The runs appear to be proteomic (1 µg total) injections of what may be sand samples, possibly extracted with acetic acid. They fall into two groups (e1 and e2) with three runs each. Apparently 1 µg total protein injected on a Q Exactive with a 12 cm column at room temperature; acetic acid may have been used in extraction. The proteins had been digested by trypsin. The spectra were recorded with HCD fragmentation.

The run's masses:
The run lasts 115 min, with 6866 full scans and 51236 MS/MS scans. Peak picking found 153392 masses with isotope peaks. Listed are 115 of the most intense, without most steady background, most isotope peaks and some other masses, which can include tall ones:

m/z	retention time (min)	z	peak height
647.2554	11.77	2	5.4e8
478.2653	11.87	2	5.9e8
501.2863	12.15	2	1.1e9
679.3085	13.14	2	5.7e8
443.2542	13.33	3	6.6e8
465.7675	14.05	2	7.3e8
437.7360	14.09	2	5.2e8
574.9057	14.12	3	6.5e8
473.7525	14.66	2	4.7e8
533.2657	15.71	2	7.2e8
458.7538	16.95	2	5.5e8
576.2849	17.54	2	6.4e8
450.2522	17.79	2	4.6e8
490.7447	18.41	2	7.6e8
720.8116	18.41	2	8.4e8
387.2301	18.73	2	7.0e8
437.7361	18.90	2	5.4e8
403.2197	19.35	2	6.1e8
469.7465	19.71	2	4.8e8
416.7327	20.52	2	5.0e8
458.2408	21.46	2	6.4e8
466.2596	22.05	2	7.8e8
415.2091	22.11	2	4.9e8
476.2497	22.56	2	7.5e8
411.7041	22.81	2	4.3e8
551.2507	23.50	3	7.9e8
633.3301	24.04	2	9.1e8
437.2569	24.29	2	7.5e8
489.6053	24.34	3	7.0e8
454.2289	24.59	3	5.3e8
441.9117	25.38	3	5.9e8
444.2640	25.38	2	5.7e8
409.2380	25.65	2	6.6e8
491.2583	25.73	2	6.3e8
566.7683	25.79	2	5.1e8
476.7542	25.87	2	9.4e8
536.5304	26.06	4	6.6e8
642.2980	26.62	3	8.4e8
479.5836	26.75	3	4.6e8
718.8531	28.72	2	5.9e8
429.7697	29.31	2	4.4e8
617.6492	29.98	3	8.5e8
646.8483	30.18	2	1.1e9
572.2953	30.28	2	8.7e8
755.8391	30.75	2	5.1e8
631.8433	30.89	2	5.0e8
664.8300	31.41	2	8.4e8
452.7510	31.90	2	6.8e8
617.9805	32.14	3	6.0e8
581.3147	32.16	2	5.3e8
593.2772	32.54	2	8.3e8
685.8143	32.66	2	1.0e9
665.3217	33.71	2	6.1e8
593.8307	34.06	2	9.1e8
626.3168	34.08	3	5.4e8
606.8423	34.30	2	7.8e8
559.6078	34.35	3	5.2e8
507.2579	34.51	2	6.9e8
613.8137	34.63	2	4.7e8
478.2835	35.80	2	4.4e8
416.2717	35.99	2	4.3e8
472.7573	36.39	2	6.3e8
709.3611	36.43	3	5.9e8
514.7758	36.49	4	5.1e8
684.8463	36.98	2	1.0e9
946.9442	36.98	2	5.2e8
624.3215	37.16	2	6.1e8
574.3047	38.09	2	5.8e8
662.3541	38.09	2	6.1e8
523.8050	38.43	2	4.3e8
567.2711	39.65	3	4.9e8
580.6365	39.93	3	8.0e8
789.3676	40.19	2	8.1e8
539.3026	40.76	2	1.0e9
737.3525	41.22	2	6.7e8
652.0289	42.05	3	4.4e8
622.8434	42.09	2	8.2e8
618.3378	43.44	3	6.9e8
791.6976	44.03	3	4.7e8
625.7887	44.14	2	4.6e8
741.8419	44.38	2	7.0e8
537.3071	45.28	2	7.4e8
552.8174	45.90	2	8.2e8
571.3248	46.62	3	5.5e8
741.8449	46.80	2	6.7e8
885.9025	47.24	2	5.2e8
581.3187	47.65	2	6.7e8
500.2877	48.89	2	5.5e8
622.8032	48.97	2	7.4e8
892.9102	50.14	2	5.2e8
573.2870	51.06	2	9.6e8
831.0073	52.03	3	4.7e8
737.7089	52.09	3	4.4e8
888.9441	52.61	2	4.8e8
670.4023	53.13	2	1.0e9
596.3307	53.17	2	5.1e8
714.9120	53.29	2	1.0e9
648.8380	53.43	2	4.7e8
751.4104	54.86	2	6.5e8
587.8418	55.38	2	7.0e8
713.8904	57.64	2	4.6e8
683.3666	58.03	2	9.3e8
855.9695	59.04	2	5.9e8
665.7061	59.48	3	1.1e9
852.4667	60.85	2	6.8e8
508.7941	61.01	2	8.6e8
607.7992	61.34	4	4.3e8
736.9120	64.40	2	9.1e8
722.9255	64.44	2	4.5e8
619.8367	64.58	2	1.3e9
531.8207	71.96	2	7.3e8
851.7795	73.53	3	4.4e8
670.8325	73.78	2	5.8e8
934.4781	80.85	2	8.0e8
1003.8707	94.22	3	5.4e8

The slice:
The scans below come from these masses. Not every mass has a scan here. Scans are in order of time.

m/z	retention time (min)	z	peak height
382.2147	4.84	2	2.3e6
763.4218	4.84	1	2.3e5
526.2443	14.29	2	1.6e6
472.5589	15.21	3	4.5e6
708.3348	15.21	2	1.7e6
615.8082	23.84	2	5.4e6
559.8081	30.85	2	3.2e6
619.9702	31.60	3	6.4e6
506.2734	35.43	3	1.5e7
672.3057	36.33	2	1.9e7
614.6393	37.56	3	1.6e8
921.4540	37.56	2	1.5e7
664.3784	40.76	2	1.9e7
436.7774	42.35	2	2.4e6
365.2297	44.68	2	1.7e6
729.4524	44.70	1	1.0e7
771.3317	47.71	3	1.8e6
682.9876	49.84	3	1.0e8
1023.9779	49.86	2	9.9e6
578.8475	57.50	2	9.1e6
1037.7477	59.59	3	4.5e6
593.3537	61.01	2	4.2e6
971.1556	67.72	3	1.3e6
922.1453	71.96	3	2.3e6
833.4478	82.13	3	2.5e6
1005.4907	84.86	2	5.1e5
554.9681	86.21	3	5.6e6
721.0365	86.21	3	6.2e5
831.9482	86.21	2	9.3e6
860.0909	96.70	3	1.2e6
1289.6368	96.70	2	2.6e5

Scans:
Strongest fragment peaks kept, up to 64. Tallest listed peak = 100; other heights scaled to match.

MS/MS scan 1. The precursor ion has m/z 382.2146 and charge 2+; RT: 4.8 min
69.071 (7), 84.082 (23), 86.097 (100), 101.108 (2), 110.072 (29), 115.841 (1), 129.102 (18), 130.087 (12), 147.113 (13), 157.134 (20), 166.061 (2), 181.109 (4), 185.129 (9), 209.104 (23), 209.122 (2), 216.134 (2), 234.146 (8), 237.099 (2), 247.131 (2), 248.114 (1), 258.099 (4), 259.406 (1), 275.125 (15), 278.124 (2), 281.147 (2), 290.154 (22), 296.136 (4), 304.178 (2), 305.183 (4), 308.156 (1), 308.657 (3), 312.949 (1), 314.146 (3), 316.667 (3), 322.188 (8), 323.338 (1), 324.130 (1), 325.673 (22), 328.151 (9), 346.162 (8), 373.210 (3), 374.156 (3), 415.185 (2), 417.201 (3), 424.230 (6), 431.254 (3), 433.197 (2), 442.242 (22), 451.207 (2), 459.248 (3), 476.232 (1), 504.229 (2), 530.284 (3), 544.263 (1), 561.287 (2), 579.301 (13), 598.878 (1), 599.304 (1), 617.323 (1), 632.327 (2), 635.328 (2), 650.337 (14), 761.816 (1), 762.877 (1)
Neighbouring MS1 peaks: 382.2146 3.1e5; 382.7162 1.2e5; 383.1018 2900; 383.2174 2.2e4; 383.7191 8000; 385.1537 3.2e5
Peaks accounted for:
ion	m/z
y1	147.113
y2	234.146
y3	305.183
y4	442.242
y5	579.301
y5++	290.154
y6	650.337
y6++	325.673
b2	185.129
b3	322.188
b4	459.248
b5	530.284
b6	617.323
y1-H2O	129.102
y1-NH3	130.087
y2-H2O	216.134
y4-H2O	424.230
y5-H2O	561.287
y5-H2O++	281.147
y6-H2O	632.327
y6-H2O++	316.667
b3-H2O	304.178
b6-H2O	599.304
a2	157.134
a4	431.254
prec-H2O++	373.210
internal-AH-CO	181.109
internal-AH	209.104
internal-HH-CO	247.131
internal-HH	275.125
internal-HAS-H2O	278.124
internal-HAS	296.136
internal-AHH	346.162
internal-AHHA	417.201
internal-HHAS	433.197
imm(K-NH3)	84.082
imm(L/I)	86.097
imm(K)	101.108
imm(H)	110.072
Hits: {"IAHHASK": "almost certain"}

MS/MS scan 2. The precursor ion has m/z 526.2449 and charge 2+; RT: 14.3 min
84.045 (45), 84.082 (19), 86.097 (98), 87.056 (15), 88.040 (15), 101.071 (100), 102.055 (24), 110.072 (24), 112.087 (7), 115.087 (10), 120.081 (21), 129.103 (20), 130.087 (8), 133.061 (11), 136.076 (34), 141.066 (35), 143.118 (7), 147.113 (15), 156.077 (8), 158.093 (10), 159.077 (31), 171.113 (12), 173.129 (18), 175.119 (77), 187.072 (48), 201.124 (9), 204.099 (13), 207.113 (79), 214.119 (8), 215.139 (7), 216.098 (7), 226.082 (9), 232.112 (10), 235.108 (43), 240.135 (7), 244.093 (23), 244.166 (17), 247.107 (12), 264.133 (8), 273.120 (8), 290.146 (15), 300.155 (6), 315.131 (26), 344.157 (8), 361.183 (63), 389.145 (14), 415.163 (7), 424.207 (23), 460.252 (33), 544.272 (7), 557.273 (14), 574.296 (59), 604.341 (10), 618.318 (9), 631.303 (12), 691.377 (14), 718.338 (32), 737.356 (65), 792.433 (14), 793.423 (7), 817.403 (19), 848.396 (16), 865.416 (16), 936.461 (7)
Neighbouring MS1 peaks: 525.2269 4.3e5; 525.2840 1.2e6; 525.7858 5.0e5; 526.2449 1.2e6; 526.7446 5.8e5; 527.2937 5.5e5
Peaks accounted for:
ion	m/z
y1	175.119
y2	290.146
y3	361.183
y4	460.252
y5	574.296
y6	737.356
y7	865.416
b2	187.072
b3	315.131
y1-NH3	158.093
y2-NH3	273.120
y3-NH3	344.157
y5-NH3	557.273
y7-NH3	848.396
y7-H2O++	424.207
a2	159.077
imm(Q-NH3)	84.045
imm(N)	87.056
imm(D)	88.040
imm(Q)	101.071
imm(R-NH3)	112.087
imm(Y)	136.076
Hits: {"ADQYNVADR": "almost certain"}
Probable second peptide in the scan: SFVSSGENPK (2+), giving y1 147.113, b2 235.108, y2 244.166, y5 544.272, y6 631.303, y7 718.338, y8 817.403

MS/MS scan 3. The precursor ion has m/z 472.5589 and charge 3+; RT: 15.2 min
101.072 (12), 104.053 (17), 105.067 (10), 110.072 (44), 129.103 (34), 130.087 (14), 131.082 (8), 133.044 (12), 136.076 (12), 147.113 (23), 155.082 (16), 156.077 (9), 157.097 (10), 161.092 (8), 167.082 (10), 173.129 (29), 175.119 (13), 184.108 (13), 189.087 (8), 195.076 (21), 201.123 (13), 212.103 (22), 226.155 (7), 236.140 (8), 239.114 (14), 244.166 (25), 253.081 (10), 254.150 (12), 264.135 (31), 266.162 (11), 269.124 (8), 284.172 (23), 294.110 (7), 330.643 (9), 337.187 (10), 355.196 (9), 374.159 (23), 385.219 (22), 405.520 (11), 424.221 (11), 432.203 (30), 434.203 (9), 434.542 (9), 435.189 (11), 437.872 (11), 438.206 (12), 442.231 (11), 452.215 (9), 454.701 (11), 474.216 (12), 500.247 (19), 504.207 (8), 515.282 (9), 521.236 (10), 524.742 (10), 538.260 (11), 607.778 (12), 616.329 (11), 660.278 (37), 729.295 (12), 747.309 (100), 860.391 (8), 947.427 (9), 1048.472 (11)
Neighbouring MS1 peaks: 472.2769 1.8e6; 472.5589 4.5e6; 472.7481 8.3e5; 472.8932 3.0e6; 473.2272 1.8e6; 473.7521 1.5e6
Peaks accounted for:
ion	m/z
y1	147.113
y2	284.172
y3	385.219
y4	500.247
y5	660.278
y5++	330.643
y6	747.309
y6++	374.159
y7	860.391
y8	947.427
y8++	474.216
y9	1048.472
y9++	524.742
y12+++	434.542
b2	212.103
b3	269.124
y1-H2O	129.103
y1-NH3	130.087
y2-H2O	266.162
y6-H2O	729.295
b2-NH3	195.076
b5-NH3	452.215
b6-H2O	538.260
a2	184.108
internal-PG	155.082
internal-GV	157.097
internal-TS-CO	161.092
internal-VT-CO	173.129
internal-TS	189.087
internal-VT	201.123
internal-TH	239.114
internal-PGV	254.150
internal-PGVT	355.196
internal-PGVTS	442.231
imm(H)	110.072
imm(C(cam))	133.044
Hits: {"NPGVTSISC[Carbamidomethyl]DTHK": "almost certain"}

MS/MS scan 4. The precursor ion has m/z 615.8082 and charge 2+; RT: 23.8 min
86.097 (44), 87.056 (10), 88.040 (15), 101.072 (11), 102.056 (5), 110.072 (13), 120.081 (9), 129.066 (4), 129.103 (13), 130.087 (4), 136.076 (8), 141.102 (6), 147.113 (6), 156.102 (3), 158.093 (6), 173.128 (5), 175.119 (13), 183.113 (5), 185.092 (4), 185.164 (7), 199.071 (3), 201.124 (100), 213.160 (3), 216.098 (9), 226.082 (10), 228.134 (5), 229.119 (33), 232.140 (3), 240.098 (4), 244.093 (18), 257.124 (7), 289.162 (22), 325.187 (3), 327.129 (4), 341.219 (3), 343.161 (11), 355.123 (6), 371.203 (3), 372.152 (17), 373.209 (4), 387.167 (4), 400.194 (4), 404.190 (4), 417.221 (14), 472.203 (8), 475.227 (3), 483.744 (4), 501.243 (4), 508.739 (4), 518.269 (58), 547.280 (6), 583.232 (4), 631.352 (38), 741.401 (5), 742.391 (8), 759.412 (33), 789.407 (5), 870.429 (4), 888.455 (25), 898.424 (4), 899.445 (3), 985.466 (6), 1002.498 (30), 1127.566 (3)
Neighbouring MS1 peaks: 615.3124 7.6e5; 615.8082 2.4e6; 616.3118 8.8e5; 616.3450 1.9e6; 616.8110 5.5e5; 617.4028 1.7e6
Peaks accounted for:
ion	m/z
y1	175.119
y2	232.140
y3	289.162
y4	417.221
y5	518.269
y6	631.352
y7	759.412
y8	888.455
y9	1002.498
b2	229.119
b3	343.161
b4	472.203
y1-NH3	158.093
y4-NH3	400.194
y5-NH3	501.243
y7-H2O	741.401
y7-NH3	742.391
y7-H2O++	371.203
y9-NH3	985.466
b5-NH3	583.232
a1	88.040
a2	201.124
internal-NE-CO	216.098
internal-NE-H2O	226.082
internal-IN	228.134
internal-NE	244.093
internal-NEQ	372.152
imm(L/I)	86.097
imm(N)	87.056
imm(Q)	101.072
imm(E)	102.056
Hits: {"DINEQITQGGR": "almost certain"}

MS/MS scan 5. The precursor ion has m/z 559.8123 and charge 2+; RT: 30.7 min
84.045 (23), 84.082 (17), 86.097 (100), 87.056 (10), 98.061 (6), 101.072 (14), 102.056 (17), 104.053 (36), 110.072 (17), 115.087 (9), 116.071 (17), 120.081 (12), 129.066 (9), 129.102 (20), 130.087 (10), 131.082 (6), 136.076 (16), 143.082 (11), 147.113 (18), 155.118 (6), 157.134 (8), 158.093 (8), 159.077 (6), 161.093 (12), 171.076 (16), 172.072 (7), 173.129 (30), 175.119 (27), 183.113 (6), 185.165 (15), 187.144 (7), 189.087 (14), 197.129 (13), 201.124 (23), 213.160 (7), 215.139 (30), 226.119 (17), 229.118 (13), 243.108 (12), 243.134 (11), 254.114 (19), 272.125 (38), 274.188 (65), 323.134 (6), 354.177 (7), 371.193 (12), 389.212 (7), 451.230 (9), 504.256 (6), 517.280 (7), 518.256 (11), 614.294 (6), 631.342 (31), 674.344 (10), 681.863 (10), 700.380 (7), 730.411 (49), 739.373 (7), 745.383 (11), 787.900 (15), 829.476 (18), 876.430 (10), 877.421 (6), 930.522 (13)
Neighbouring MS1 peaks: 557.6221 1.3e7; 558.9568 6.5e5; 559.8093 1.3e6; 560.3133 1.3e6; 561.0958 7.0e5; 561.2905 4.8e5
Peaks accounted for:
ion	m/z
y1	175.119
y2	274.188
y3	389.212
y4	518.256
y5	631.342
y7	829.476
y8	930.522
b2	189.087
y1-NH3	158.093
b2-H2O	171.076
b3-H2O	272.125
b4-H2O	371.193
a2	161.093
internal-TV-CO	173.129
internal-TV-H2O	183.113
internal-VL-CO	185.165
internal-TV	201.124
internal-VL	213.160
internal-LE-CO	215.139
internal-LE	243.134
imm(E-H2O)	84.045
imm(L/I)	86.097
imm(E)	102.056
Hits: {"STTVVLEDVR": "highly likely"}

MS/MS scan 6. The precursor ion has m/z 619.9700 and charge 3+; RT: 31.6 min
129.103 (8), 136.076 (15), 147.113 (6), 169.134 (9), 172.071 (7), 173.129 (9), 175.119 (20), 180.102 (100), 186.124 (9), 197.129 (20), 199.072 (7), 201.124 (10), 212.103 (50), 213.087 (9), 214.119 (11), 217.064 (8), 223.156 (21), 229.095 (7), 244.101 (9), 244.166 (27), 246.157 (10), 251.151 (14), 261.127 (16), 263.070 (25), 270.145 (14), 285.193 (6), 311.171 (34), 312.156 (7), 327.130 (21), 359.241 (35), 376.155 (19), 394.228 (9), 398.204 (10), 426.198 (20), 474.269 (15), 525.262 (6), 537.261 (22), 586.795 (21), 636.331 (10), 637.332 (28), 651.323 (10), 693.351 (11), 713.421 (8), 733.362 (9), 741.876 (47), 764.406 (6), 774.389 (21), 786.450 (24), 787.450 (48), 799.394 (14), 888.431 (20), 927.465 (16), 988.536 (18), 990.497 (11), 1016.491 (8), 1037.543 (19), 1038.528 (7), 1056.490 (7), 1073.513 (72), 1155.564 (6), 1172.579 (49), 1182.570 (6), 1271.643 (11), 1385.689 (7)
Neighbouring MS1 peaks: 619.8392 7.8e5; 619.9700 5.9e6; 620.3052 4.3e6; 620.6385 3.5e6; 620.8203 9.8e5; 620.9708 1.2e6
Peaks accounted for:
ion	m/z
y1	175.119
y2	246.157
y3	359.241
y4	474.269
y5	637.332
y6	774.389
y7	888.431
y8	1016.491
y9	1073.513
y9++	537.261
y10	1172.579
y10++	586.795
y11	1271.643
y11++	636.331
y12	1385.689
y12++	693.351
y13++	741.876
y14++	799.394
b2	261.127
b3	376.155
y9-NH3	1056.490
y10-NH3	1155.564
y13-NH3++	733.362
b2-CH4SO	197.129
b3-CH4SO	312.156
internal-NV-CO	186.124
internal-PN	212.103
internal-DP	213.087
internal-NV	214.119
internal-M[Oxidation]D	263.070
internal-PNV	311.171
internal-DPN	327.130
internal-DPNV	426.198
imm(Y)	136.076
Hits: {"IM[Oxidation]DPNVVGQNHYDIAR": "almost certain"}

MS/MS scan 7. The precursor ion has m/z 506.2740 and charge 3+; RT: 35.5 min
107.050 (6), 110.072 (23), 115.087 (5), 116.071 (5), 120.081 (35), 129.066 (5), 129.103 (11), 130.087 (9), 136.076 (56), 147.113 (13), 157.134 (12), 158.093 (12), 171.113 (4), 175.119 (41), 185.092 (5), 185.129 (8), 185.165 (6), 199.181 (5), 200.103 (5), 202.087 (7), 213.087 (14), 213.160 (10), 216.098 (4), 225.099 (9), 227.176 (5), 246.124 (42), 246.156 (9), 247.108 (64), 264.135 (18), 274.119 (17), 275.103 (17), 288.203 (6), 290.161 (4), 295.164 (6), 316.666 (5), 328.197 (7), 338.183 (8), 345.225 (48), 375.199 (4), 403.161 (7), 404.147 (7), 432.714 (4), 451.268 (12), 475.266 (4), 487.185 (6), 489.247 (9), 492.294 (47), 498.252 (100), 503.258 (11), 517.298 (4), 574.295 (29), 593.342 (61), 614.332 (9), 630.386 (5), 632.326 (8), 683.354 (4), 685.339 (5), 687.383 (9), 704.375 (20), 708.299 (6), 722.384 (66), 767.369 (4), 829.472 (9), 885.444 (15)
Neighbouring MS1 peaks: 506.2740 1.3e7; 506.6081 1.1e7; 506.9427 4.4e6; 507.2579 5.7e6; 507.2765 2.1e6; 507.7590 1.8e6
Peaks accounted for:
ion	m/z
y1	175.119
y2	246.156
y3	375.199
y4	503.258
y5	574.295
y6	687.383
b2	225.099
b3	338.183
b4	451.268
b5	614.332
y1-NH3	158.093
y8-NH3	885.444
b6-H2O	683.354
imm(H)	110.072
imm(Y)	136.076
Hits: {"HSLLYSQIAQEAR picked at isotope +1": "almost certain"}

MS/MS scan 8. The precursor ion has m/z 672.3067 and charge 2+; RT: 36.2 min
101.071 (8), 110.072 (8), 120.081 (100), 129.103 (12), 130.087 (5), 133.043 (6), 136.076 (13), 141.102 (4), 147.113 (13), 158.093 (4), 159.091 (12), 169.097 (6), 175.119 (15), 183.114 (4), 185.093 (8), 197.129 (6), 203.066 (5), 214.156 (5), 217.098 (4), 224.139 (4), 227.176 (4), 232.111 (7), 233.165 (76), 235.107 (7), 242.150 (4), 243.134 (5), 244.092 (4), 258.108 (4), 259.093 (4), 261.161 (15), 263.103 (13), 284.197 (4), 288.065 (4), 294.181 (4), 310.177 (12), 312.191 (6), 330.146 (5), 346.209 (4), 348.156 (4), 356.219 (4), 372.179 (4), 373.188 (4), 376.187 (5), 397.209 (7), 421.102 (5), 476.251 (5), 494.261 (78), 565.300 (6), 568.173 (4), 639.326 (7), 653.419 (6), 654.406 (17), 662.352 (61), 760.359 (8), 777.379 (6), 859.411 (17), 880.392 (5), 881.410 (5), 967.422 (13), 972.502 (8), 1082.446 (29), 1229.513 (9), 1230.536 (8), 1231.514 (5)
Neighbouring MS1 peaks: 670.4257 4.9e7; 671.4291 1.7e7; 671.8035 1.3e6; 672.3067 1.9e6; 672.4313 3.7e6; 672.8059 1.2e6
Peaks accounted for: none
Hits: unknown

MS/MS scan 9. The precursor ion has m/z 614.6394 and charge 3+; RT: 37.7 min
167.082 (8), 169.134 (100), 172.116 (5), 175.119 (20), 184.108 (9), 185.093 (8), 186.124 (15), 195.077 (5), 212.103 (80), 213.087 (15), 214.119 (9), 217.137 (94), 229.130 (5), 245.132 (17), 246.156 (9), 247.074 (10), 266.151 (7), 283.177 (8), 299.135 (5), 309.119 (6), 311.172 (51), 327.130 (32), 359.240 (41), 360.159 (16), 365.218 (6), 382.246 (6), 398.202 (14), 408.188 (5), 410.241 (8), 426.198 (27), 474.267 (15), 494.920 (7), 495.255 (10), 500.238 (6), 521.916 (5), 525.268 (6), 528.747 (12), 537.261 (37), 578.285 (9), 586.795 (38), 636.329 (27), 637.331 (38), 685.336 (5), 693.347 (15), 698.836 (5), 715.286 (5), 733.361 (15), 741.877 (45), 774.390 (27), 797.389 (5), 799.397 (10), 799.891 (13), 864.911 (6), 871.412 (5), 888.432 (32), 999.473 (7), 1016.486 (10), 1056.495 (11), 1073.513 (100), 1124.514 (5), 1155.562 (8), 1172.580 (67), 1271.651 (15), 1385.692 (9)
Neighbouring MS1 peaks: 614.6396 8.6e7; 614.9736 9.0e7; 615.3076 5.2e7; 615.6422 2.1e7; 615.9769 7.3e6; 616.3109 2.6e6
Against scan 6, the neutral mass is about 15.99 Da lighter. Shared peaks include scan 6's y10, y10++, y11, y11++, y12, y12++, y13++ and y14++. Shifted by that mass: scan 6's b2 to 245.132, b3 to 360.159.
Peaks accounted for:
ion	m/z
y1	175.119
y2	246.156
y3	359.240
y4	474.267
y5	637.331
y6	774.390
y7	888.432
y8	1016.486
y9	1073.513
y9++	537.261
y10	1172.580
y10++	586.795
y11	1271.651
y11++	636.329
y12	1385.692
y12++	693.347
y13++	741.877
y13+++	494.920
y14++	799.397
y15++	864.911
b2	245.132
b3	360.159
y2-NH3	229.130
y7-NH3	871.412
y8-NH3	999.473
y8-NH3++	500.238
y9-NH3	1056.495
y9-NH3++	528.747
y10-NH3	1155.562
y10-NH3++	578.285
y13-NH3++	733.361
a2	217.137
internal-PN-CO	184.108
internal-DP-CO	185.093
internal-NV-CO	186.124
internal-PN	212.103
internal-DP	213.087
internal-NV	214.119
internal-MD	247.074
internal-PNV	311.172
internal-DPN	327.130
internal-PNVV	410.241
internal-DPNV	426.198
y13+++ isotope	495.255
Hits: {"IMDPNVVGQNHYDIAR": "almost certain"}

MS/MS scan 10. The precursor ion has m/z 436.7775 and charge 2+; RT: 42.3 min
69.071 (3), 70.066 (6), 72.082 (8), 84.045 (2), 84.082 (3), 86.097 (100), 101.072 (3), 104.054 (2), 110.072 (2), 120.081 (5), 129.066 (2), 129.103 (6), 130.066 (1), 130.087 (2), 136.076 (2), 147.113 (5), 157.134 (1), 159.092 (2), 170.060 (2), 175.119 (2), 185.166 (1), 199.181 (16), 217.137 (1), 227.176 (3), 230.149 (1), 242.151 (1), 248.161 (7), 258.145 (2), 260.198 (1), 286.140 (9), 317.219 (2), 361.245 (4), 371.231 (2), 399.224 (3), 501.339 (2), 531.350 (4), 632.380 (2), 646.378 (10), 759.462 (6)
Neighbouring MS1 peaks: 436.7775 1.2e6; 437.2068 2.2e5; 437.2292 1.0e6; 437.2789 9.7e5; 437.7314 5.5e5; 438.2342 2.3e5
Peaks accounted for:
ion	m/z
y1	147.113
y2	248.161
y3	361.245
y5	531.350
y6	646.378
y7	759.462
b2	227.176
b4	399.224
y1-H2O	129.103
y1-NH3	130.087
y2-H2O	230.149
y7-H2O++	371.231
a2	199.181
internal-LDG	286.140
imm(K-NH3)	84.082
imm(L/I)	86.097
Hits: {"ILDGLITK": "almost certain"}

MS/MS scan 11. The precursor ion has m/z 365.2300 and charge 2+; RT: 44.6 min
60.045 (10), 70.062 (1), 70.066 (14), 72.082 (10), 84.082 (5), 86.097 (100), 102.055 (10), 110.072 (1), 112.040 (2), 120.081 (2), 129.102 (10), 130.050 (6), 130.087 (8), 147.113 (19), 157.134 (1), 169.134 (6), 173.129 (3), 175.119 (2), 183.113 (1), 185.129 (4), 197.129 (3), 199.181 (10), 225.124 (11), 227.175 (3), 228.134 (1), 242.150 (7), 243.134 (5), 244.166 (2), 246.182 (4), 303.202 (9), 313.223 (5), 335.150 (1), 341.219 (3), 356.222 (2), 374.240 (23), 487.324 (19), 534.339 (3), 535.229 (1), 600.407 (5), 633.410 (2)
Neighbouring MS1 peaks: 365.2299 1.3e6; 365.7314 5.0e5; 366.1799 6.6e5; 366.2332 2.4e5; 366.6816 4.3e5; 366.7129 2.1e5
Peaks accounted for:
ion	m/z
y1	147.113
y2	246.182
y3	303.202
y4	374.240
y5	487.324
y5++	244.166
y6	600.407
b1	130.050
b2	243.134
b3	356.222
y1-H2O	129.102
y1-NH3	130.087
b2-H2O	225.124
a1	102.055
internal-LA-CO	157.134
internal-LA	185.129
internal-LL-CO	199.181
internal-LL	227.175
internal-AGV	228.134
internal-LAG	242.150
internal-LAGV	341.219
imm(S)	60.045
imm(V)	72.082
imm(K-NH3)	84.082
imm(L/I)	86.097
Hits: {"[Acetyl]-SLLAGVK": "almost certain"}

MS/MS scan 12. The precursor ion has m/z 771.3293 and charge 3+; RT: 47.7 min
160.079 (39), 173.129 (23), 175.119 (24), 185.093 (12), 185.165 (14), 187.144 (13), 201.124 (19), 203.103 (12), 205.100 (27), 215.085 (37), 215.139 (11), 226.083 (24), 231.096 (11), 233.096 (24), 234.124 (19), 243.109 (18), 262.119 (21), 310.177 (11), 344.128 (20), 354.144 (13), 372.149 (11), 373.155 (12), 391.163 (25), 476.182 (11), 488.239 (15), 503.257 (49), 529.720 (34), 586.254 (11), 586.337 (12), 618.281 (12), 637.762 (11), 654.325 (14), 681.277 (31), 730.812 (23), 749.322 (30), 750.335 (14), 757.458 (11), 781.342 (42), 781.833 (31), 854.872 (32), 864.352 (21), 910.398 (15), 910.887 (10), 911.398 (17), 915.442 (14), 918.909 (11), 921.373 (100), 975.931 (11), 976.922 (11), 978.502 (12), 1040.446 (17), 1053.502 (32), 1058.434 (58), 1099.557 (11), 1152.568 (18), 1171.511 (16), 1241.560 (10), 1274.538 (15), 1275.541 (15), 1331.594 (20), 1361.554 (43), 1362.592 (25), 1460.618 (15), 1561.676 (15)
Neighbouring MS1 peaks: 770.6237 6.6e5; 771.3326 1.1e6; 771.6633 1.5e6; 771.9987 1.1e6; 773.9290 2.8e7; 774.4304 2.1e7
Peaks accounted for:
ion	m/z
y1	175.119
y4	503.257
y5	618.281
y6	749.322
y7	864.352
y8	921.373
y9	1058.434
y9++	529.720
y10	1171.511
y10++	586.254
y11	1274.538
y11++	637.762
y12	1361.554
y12++	681.277
y13	1460.618
y13++	730.812
y14	1561.676
y14++	781.342
y15++	854.872
y16++	918.909
y17++	975.931
y18++	1040.446
b2	233.096
b4	476.182
y16-NH3++	910.398
b2-H2O	215.085
b3-H2O	344.128
a2	205.100
internal-TV-CO	173.129
internal-TV	201.124
internal-TE-CO	203.103
internal-TE	231.096
internal-NQ	243.109
internal-ENQ	372.149
internal-TVSC	391.163
y11 isotope	1275.541
Hits: {"MTENQFTVSCLHGDMDQAER": "almost certain"}

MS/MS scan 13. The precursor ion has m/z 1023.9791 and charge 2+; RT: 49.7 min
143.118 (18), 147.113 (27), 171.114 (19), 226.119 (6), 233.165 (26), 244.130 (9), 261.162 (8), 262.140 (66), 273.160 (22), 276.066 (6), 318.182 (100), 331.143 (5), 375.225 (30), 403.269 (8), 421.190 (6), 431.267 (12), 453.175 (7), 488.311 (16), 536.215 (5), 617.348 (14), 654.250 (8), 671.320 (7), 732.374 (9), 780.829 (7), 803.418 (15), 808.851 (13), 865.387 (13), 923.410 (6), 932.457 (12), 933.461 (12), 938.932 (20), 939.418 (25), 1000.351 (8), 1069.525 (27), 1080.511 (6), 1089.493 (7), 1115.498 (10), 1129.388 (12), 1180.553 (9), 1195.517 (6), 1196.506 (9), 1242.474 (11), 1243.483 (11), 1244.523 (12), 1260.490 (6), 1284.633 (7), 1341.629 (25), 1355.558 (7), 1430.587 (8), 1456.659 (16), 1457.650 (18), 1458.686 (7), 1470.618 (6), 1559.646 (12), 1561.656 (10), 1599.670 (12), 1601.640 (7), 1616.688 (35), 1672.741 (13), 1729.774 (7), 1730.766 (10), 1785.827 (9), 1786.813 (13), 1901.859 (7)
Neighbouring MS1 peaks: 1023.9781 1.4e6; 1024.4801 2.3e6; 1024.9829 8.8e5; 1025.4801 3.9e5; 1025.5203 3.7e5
Peaks accounted for:
ion	m/z
y1	147.113
y2	262.140
y3	375.225
y4	488.311
y5	617.348
y6	732.374
y7	803.418
y8	932.457
y9	1069.525
y12	1341.629
y12++	671.320
y13	1456.659
y14	1616.688
y14++	808.851
y15	1729.774
y15++	865.387
y16++	938.932
b2	171.114
b3	318.182
b4	431.267
b10	1115.498
b13	1430.587
b14	1559.646
b15	1672.741
b16	1785.827
y2-H2O	244.130
y10-NH3	1180.553
y14-NH3	1599.670
a2	143.118
a4	403.269
internal-IF-CO	233.165
internal-IF	261.162
internal-C[Carbamidomethyl]D	276.066
internal-FIC[Carbamidomethyl]	421.190
internal-HEAD	453.175
internal-FIC[Carbamidomethyl]D	536.215
y8 isotope	933.461
y13 isotope	1457.650
y15 isotope	1730.766
Hits: {"GIFIC[Carbamidomethyl]DGSQHEADELIDK": "almost certain"}

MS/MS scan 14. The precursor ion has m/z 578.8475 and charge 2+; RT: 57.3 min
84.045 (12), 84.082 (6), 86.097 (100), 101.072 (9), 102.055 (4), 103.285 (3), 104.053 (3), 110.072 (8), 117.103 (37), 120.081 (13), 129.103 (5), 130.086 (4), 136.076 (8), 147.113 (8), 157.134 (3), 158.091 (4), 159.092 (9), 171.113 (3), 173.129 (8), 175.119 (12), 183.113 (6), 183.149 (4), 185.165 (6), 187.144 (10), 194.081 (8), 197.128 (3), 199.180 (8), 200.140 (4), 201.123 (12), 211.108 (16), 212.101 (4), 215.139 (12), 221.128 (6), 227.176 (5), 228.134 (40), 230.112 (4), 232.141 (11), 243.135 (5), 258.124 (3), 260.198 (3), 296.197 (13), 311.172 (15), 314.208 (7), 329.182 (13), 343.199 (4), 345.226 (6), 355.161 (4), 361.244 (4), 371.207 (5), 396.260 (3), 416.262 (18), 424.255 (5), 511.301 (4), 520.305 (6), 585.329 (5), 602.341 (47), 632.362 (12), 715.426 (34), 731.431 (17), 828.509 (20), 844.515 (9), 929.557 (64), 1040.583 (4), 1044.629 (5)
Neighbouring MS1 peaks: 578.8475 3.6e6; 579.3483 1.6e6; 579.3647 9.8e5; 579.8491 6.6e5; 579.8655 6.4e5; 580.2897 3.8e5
Peaks accounted for:
ion	m/z
y1	175.119
y2	232.141
y3	345.226
y4	416.262
y5	602.341
y6	715.426
y7	828.509
y8	929.557
b2	228.134
b3	329.182
y1-NH3	158.091
y9-NH3	1040.583
y9-H2O++	520.305
b2-NH3	211.108
b3-H2O	311.172
b4-H2O	424.255
a2	200.140
internal-IG	171.113
internal-TL-CO	187.144
internal-TL-H2O	197.128
internal-LI-CO	199.180
internal-QT-H2O	212.101
internal-TL	215.139
internal-LI	227.176
internal-QT	230.112
internal-WA	258.124
internal-QTL	343.199
internal-IWA	371.207
imm(Q-NH3)	84.045
imm(L/I)	86.097
imm(Q)	101.072
imm(W)	159.092
Hits: {"VQTLIWAIGR": "almost certain"}
Probable second peptide in the scan: ISLLVGDVTIK (2+), giving y1 147.113, b2 201.123, y2 260.198, b3 314.208, y3 361.244, y6 632.362, y7 731.431, y8 844.515, y10 1044.629

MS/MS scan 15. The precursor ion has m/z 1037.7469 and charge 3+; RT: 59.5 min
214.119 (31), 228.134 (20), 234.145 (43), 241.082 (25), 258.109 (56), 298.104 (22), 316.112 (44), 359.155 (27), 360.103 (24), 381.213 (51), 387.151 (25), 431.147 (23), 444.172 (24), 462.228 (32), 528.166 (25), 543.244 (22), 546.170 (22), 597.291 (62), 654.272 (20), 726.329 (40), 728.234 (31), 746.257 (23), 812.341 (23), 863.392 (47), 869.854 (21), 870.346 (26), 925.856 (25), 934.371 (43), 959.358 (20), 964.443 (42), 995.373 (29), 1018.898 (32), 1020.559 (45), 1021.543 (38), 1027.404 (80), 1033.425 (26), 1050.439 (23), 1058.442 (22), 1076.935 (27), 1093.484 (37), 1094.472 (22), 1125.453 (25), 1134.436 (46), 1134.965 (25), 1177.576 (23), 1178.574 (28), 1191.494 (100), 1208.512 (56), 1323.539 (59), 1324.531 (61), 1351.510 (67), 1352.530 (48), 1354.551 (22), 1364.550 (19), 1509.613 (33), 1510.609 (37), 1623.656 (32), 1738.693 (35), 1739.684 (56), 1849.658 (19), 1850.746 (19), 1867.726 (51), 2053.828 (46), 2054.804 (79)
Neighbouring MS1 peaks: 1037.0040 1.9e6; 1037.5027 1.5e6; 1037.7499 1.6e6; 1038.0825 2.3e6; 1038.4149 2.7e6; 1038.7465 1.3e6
Peaks accounted for:
ion	m/z
y2	234.145
y3	381.213
y5	597.291
y6	726.329
y7	863.392
y8	964.443
y9	1093.484
y10	1208.512
y11	1323.539
y12	1509.613
y13	1623.656
y13++	812.341
y14	1738.693
y14++	869.854
y15	1867.726
y15++	934.371
y16	2053.828
y16++	1027.404
y17++	1076.935
b3	258.109
b4	387.151
b7	746.257
b9	959.358
b10	1058.442
y10-NH3	1191.494
y15-NH3++	925.856
y16-NH3++	1018.898
y18-NH3++	1125.453
y22-NH3++	1354.551
b7-H2O	728.234
a4	359.155
internal-VN	214.119
internal-EGE-H2O	298.104
internal-EGE	316.112
internal-EDD	360.103
internal-DDVN	444.172
y11 isotope	1324.531
y12 isotope	1510.609
y14 isotope	1739.684
Hits: {"AEGEEDDVNVWEDNWDDETHESEFSK": "almost certain"}

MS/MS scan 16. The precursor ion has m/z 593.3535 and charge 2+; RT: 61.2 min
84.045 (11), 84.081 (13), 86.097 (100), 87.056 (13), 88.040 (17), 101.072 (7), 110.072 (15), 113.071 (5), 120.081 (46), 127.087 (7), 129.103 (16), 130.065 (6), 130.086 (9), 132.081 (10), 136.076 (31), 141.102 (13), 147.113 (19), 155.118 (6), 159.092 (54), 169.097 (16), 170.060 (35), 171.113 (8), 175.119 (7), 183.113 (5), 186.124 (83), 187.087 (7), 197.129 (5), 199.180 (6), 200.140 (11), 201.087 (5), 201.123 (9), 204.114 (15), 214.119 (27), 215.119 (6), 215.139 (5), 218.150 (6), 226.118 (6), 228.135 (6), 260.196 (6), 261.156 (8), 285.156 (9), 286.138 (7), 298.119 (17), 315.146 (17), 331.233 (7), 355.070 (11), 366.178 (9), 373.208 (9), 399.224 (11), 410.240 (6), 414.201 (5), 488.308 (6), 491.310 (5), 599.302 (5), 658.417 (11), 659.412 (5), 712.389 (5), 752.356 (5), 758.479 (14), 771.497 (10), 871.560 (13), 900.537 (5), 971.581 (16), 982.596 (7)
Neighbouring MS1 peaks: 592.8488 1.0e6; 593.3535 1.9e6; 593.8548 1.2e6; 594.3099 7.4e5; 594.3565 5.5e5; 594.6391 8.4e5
Peaks accounted for:
ion	m/z
y1	147.113
y2	218.150
y3	331.233
y8	758.479
y9	871.560
b2	315.146
y1-H2O	129.103
y1-NH3	130.086
y2-H2O	200.140
y2-NH3	201.123
y10-NH3	982.596
y10-H2O++	491.310
b2-NH3	298.119
internal-IGG	228.135
imm(Q-NH3)	84.045
imm(K-NH3)	84.081
imm(L/I)	86.097
imm(Q)	101.072
imm(W)	159.092
Hits: {"WQIGGITVLAK": "almost certain"}

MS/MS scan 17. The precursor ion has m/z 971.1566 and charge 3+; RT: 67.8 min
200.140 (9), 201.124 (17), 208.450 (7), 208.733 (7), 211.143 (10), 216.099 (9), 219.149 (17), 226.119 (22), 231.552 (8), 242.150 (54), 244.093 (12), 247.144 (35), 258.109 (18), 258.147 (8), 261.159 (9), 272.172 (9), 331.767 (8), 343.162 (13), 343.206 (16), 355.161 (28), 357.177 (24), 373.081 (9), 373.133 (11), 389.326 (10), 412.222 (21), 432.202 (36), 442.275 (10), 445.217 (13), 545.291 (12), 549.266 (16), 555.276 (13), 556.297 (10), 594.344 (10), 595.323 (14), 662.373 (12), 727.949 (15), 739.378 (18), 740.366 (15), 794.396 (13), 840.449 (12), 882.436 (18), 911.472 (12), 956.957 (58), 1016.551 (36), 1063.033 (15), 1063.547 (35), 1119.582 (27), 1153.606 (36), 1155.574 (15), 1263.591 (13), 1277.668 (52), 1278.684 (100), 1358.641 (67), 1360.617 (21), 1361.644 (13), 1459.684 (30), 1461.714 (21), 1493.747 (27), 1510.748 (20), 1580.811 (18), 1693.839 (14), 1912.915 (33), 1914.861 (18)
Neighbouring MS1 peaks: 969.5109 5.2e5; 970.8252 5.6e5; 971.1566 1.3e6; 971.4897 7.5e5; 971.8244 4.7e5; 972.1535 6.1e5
Peaks accounted for:
ion	m/z
y3	432.202
y4	545.291
y6	739.378
y11	1358.641
y12	1459.684
y16	1912.915
y16++	956.957
b2	242.150
internal-QVD	343.162
internal-PQE	355.161
internal-QEV	357.177
internal-PQEVT	555.276
Hits: {"LQVDLNTTLPQEVTPYEMVGHLPC[Carbamidomethyl]R picked at isotope +1": "highly likely", "LQVDLN[Deamidated]TTLPQEVTPYEMVGHLPC[Carbamidomethyl]R": "less likely"}
Either deamidation, or the instrument picked a heavier isotope.

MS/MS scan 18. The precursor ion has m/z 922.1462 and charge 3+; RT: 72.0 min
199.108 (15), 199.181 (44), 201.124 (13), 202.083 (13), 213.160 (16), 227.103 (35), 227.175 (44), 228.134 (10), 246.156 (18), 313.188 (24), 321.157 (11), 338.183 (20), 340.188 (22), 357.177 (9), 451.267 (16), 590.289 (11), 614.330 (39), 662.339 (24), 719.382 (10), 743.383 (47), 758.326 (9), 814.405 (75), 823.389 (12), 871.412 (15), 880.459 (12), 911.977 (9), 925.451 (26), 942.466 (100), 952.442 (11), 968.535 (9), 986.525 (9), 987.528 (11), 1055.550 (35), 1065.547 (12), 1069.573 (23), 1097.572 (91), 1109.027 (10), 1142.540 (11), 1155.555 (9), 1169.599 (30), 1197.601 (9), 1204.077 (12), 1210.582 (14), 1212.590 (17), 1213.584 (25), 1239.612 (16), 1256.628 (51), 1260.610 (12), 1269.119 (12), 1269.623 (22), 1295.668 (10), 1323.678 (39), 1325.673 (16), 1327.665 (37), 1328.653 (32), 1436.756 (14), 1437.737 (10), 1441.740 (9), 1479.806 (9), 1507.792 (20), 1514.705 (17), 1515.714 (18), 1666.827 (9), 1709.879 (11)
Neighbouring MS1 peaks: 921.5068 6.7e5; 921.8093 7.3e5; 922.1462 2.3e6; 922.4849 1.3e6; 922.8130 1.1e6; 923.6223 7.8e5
Peaks accounted for: none
Hits: no reliable match

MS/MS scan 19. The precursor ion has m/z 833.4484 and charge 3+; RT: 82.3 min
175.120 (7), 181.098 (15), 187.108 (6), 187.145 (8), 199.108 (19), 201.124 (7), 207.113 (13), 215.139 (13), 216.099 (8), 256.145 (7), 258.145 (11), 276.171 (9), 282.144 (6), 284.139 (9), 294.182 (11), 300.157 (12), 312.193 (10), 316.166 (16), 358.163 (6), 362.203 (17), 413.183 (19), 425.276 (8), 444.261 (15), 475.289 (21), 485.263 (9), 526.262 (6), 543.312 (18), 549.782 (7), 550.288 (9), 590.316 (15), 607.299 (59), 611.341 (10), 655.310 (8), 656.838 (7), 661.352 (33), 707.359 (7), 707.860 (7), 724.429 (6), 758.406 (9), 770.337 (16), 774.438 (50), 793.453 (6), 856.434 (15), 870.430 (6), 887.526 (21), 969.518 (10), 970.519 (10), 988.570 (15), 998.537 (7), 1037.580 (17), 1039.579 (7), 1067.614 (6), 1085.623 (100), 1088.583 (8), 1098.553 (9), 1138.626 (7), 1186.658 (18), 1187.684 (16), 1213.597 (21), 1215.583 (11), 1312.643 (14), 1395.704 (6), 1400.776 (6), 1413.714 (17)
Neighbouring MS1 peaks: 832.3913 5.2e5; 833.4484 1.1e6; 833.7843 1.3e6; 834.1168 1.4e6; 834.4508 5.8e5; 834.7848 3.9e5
Peaks accounted for:
ion	m/z
y3	362.203
y4	475.289
y5	590.316
y6	661.352
y7	774.438
y8	887.526
y9	988.570
y10	1085.623
y10++	543.312
y11	1186.658
y13	1400.776
b3	316.166
b4	444.261
b7	856.434
b8	969.518
b8++	485.263
b9	1098.553
b9++	549.782
b10	1213.597
b10++	607.299
b11	1312.643
b11++	656.838
b12	1413.714
b12++	707.359
y2-NH3	258.145
y10-H2O	1067.614
y17-H2O++	970.519
b12-H2O	1395.704
internal-TP-H2O	181.098
internal-TI-CO	187.145
internal-TP	199.108
internal-VT	201.124
internal-TI	215.139
internal-SQ	216.099
internal-PW-CO	256.145
internal-FK	276.171
internal-TPT-H2O	282.144
internal-PW	284.139
internal-PTI-H2O	294.182
internal-TPT	300.157
internal-PTI	312.193
internal-LED	358.163
internal-PWE	413.183
internal-PTIL	425.276
internal-PTILAD	611.341
internal-PWELE	655.310
internal-PWELED	770.337
b9++ isotope	550.288
b12++ isotope	707.860
Hits: {"PAFKPWELEDVTPTILADLSQK": "almost certain"}

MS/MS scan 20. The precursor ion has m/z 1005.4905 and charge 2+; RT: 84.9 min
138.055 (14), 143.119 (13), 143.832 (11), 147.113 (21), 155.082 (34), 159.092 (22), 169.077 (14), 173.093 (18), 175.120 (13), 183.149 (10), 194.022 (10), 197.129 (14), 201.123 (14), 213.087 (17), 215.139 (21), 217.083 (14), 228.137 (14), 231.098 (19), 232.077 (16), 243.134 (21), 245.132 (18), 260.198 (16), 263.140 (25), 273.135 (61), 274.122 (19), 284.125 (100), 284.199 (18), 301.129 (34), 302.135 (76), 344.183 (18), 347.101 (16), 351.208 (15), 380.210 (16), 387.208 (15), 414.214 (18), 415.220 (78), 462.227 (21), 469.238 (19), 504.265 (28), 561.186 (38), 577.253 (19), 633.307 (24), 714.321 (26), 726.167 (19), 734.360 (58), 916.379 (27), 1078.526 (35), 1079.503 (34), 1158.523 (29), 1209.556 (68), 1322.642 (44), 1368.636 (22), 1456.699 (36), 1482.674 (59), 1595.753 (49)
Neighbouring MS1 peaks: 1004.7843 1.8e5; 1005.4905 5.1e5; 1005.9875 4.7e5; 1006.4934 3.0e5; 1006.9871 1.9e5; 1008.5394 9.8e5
Peaks accounted for:
ion	m/z
y1	147.113
y2	260.198
y4	504.265
y5	633.307
y6	734.360
y9	1078.526
y10	1209.556
y11	1322.642
y12	1482.674
y13	1595.753
b2	173.093
b3	302.135
b4	415.220
b2-H2O	155.082
b3-H2O	284.125
internal-VT	201.123
internal-TE-H2O	213.087
internal-EI-CO	215.139
internal-TE	231.098
internal-EI	243.134
internal-LM	245.132
internal-LC[Carbamidomethyl]	274.122
internal-TEI	344.183
internal-ILC[Carbamidomethyl]	387.208
Hits: {"ATEILC[Carbamidomethyl]LMNMVTEDELK": "almost certain"}

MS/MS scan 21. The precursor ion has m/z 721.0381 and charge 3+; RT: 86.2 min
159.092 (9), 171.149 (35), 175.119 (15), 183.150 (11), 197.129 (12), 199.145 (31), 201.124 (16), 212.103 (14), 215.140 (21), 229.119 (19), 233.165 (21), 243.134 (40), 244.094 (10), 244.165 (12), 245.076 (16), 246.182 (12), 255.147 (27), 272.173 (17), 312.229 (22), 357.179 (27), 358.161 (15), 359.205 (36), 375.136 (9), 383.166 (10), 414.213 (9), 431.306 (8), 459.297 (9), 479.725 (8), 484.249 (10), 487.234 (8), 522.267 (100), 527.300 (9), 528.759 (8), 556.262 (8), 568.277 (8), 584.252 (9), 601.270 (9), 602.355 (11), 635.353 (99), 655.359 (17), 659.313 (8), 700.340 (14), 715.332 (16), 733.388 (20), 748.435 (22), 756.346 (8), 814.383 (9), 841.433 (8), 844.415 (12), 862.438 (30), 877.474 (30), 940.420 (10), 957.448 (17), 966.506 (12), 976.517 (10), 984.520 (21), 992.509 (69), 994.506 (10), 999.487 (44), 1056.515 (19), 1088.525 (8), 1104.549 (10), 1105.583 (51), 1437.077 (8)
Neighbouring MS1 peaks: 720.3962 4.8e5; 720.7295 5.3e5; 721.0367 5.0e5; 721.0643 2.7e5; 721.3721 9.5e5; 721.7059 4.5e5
Peaks accounted for:
ion	m/z
y1	175.119
y2	272.173
y3	359.205
y4	522.267
y5	635.353
y6	748.435
y7	877.474
y8	992.509
y9	1105.583
b2	243.134
b3	357.179
b5	568.277
b6	715.332
b8	957.448
b9	1056.515
y2-NH3	255.147
b8-NH3	940.420
a2	215.140
internal-LD-CO	201.124
internal-NP	212.103
internal-LD	229.119
internal-EN	244.094
internal-DE	245.076
internal-LDE	358.161
internal-PNFQ	487.234
internal-PNFQNV	700.340
Hits: {"IENPNFQNVLDEILYSPR": "almost certain"}
Probable second peptide in the scan: VVLFIGSPLEEIEMNELVK (3+), giving b2 199.145, y2 246.182, b3 312.229, b4 459.297, y5 602.355, y6 733.388, y7 862.438

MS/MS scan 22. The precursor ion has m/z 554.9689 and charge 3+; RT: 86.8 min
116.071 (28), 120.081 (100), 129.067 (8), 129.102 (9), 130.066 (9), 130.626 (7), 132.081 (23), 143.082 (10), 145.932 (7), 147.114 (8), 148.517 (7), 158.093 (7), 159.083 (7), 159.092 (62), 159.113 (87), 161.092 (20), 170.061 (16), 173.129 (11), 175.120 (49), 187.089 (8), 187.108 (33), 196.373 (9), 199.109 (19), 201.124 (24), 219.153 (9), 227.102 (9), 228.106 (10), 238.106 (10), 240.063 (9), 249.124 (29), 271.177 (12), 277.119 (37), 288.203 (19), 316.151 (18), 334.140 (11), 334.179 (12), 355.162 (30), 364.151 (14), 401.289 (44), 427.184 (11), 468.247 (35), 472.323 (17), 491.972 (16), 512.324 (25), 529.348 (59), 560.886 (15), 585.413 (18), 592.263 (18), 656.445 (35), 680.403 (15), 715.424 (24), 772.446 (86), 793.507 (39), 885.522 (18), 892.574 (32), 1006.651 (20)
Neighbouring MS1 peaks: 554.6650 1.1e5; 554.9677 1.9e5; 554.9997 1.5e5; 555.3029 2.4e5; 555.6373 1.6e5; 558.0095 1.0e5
Peaks accounted for:
ion	m/z
y1	175.120
y2	288.203
y3	401.289
y4	529.348
y5	715.424
y6	772.446
y7	885.522
b2	187.108
b3	334.179
y1-NH3	158.093
y2-NH3	271.177
y4-NH3	512.324
a2	159.113
internal-SL-CO	173.129
internal-SL	201.124
internal-FE-CO	249.124
internal-FE	277.119
internal-SLD	316.151
internal-FES	364.151
imm(F)	120.081
imm(W)	159.092
Hits: {"SVFESLDIGWQLLR": "almost certain"}
Probable second peptide in the scan: STPEQLIVHALLALR (3+), giving y4 472.323, y5 585.413, y6 656.445, y7 793.507, y8 892.574

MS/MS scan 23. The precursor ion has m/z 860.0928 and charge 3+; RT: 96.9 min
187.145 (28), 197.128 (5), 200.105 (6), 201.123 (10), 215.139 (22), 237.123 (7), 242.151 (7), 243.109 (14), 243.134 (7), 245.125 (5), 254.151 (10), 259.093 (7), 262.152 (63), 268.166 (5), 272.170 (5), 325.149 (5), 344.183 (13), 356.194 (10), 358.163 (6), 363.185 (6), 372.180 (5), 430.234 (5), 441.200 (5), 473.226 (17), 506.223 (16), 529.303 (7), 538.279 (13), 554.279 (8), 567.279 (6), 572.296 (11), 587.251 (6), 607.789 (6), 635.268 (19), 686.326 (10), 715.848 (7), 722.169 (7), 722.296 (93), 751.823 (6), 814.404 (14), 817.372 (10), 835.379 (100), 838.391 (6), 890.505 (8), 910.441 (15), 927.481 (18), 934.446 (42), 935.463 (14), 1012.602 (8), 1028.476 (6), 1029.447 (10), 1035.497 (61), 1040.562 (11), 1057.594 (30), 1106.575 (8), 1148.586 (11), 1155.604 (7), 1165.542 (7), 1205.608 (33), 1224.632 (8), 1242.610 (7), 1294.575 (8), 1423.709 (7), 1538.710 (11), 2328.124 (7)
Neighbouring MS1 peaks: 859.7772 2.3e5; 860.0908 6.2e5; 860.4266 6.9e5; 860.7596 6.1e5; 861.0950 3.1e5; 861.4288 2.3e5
Peaks accounted for:
ion	m/z
y2	262.152
y4	506.223
y5	635.268
y6	722.296
y7	835.379
y8	934.446
y9	1035.497
y10	1148.586
y11	1205.608
y14	1538.710
b2	215.139
b3	344.183
b4	473.226
b5	572.296
b6	686.326
b7	814.404
b8	927.481
b9	1040.562
b10	1155.604
b11	1242.610
y2-NH3	245.125
y7-H2O	817.372
b2-H2O	197.128
b5-H2O	554.279
b8-NH3	910.441
b11-H2O	1224.632
a2	187.145
internal-TV	201.123
internal-QL	242.151
internal-NQ	243.109
internal-LE	243.134
internal-EE	259.093
internal-NQL	356.194
internal-EEV	358.163
internal-LEE	372.180
Hits: {"TLEEVNQLLDSMGLTVLSEEDSR": "almost certain"}

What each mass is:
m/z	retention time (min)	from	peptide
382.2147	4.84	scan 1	IAHHASK
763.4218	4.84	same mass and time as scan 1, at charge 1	IAHHASK
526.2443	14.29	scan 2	ADQYNVADR
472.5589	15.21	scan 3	NPGVTSISC[Carbamidomethyl]DTHK
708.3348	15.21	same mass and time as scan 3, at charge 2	NPGVTSISC[Carbamidomethyl]DTHK
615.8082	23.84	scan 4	DINEQITQGGR
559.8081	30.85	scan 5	STTVVLEDVR
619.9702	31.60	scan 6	IM[Oxidation]DPNVVGQNHYDIAR
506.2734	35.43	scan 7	HSLLYSQIAQEAR picked at isotope +1
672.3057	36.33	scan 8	unassigned
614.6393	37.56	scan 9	IMDPNVVGQNHYDIAR
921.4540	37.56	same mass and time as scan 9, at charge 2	IMDPNVVGQNHYDIAR
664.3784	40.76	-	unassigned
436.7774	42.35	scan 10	ILDGLITK
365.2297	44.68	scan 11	[Acetyl]-SLLAGVK
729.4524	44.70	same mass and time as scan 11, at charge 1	[Acetyl]-SLLAGVK
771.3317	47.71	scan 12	MTENQFTVSCLHGDMDQAER
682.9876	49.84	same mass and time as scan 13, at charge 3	GIFIC[Carbamidomethyl]DGSQHEADELIDK
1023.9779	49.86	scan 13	GIFIC[Carbamidomethyl]DGSQHEADELIDK
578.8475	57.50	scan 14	VQTLIWAIGR
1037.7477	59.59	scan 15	AEGEEDDVNVWEDNWDDETHESEFSK
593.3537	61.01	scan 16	WQIGGITVLAK
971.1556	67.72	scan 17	LQVDLNTTLPQEVTPYEMVGHLPC[Carbamidomethyl]R picked at isotope +1
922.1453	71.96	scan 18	unassigned
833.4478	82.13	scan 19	PAFKPWELEDVTPTILADLSQK
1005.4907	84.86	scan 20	ATEILC[Carbamidomethyl]LMNMVTEDELK
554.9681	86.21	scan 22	SVFESLDIGWQLLR
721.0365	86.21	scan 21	IENPNFQNVLDEILYSPR
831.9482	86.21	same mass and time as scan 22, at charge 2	SVFESLDIGWQLLR
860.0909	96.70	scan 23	TLEEVNQLLDSMGLTVLSEEDSR
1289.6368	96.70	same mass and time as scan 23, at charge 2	TLEEVNQLLDSMGLTVLSEEDSR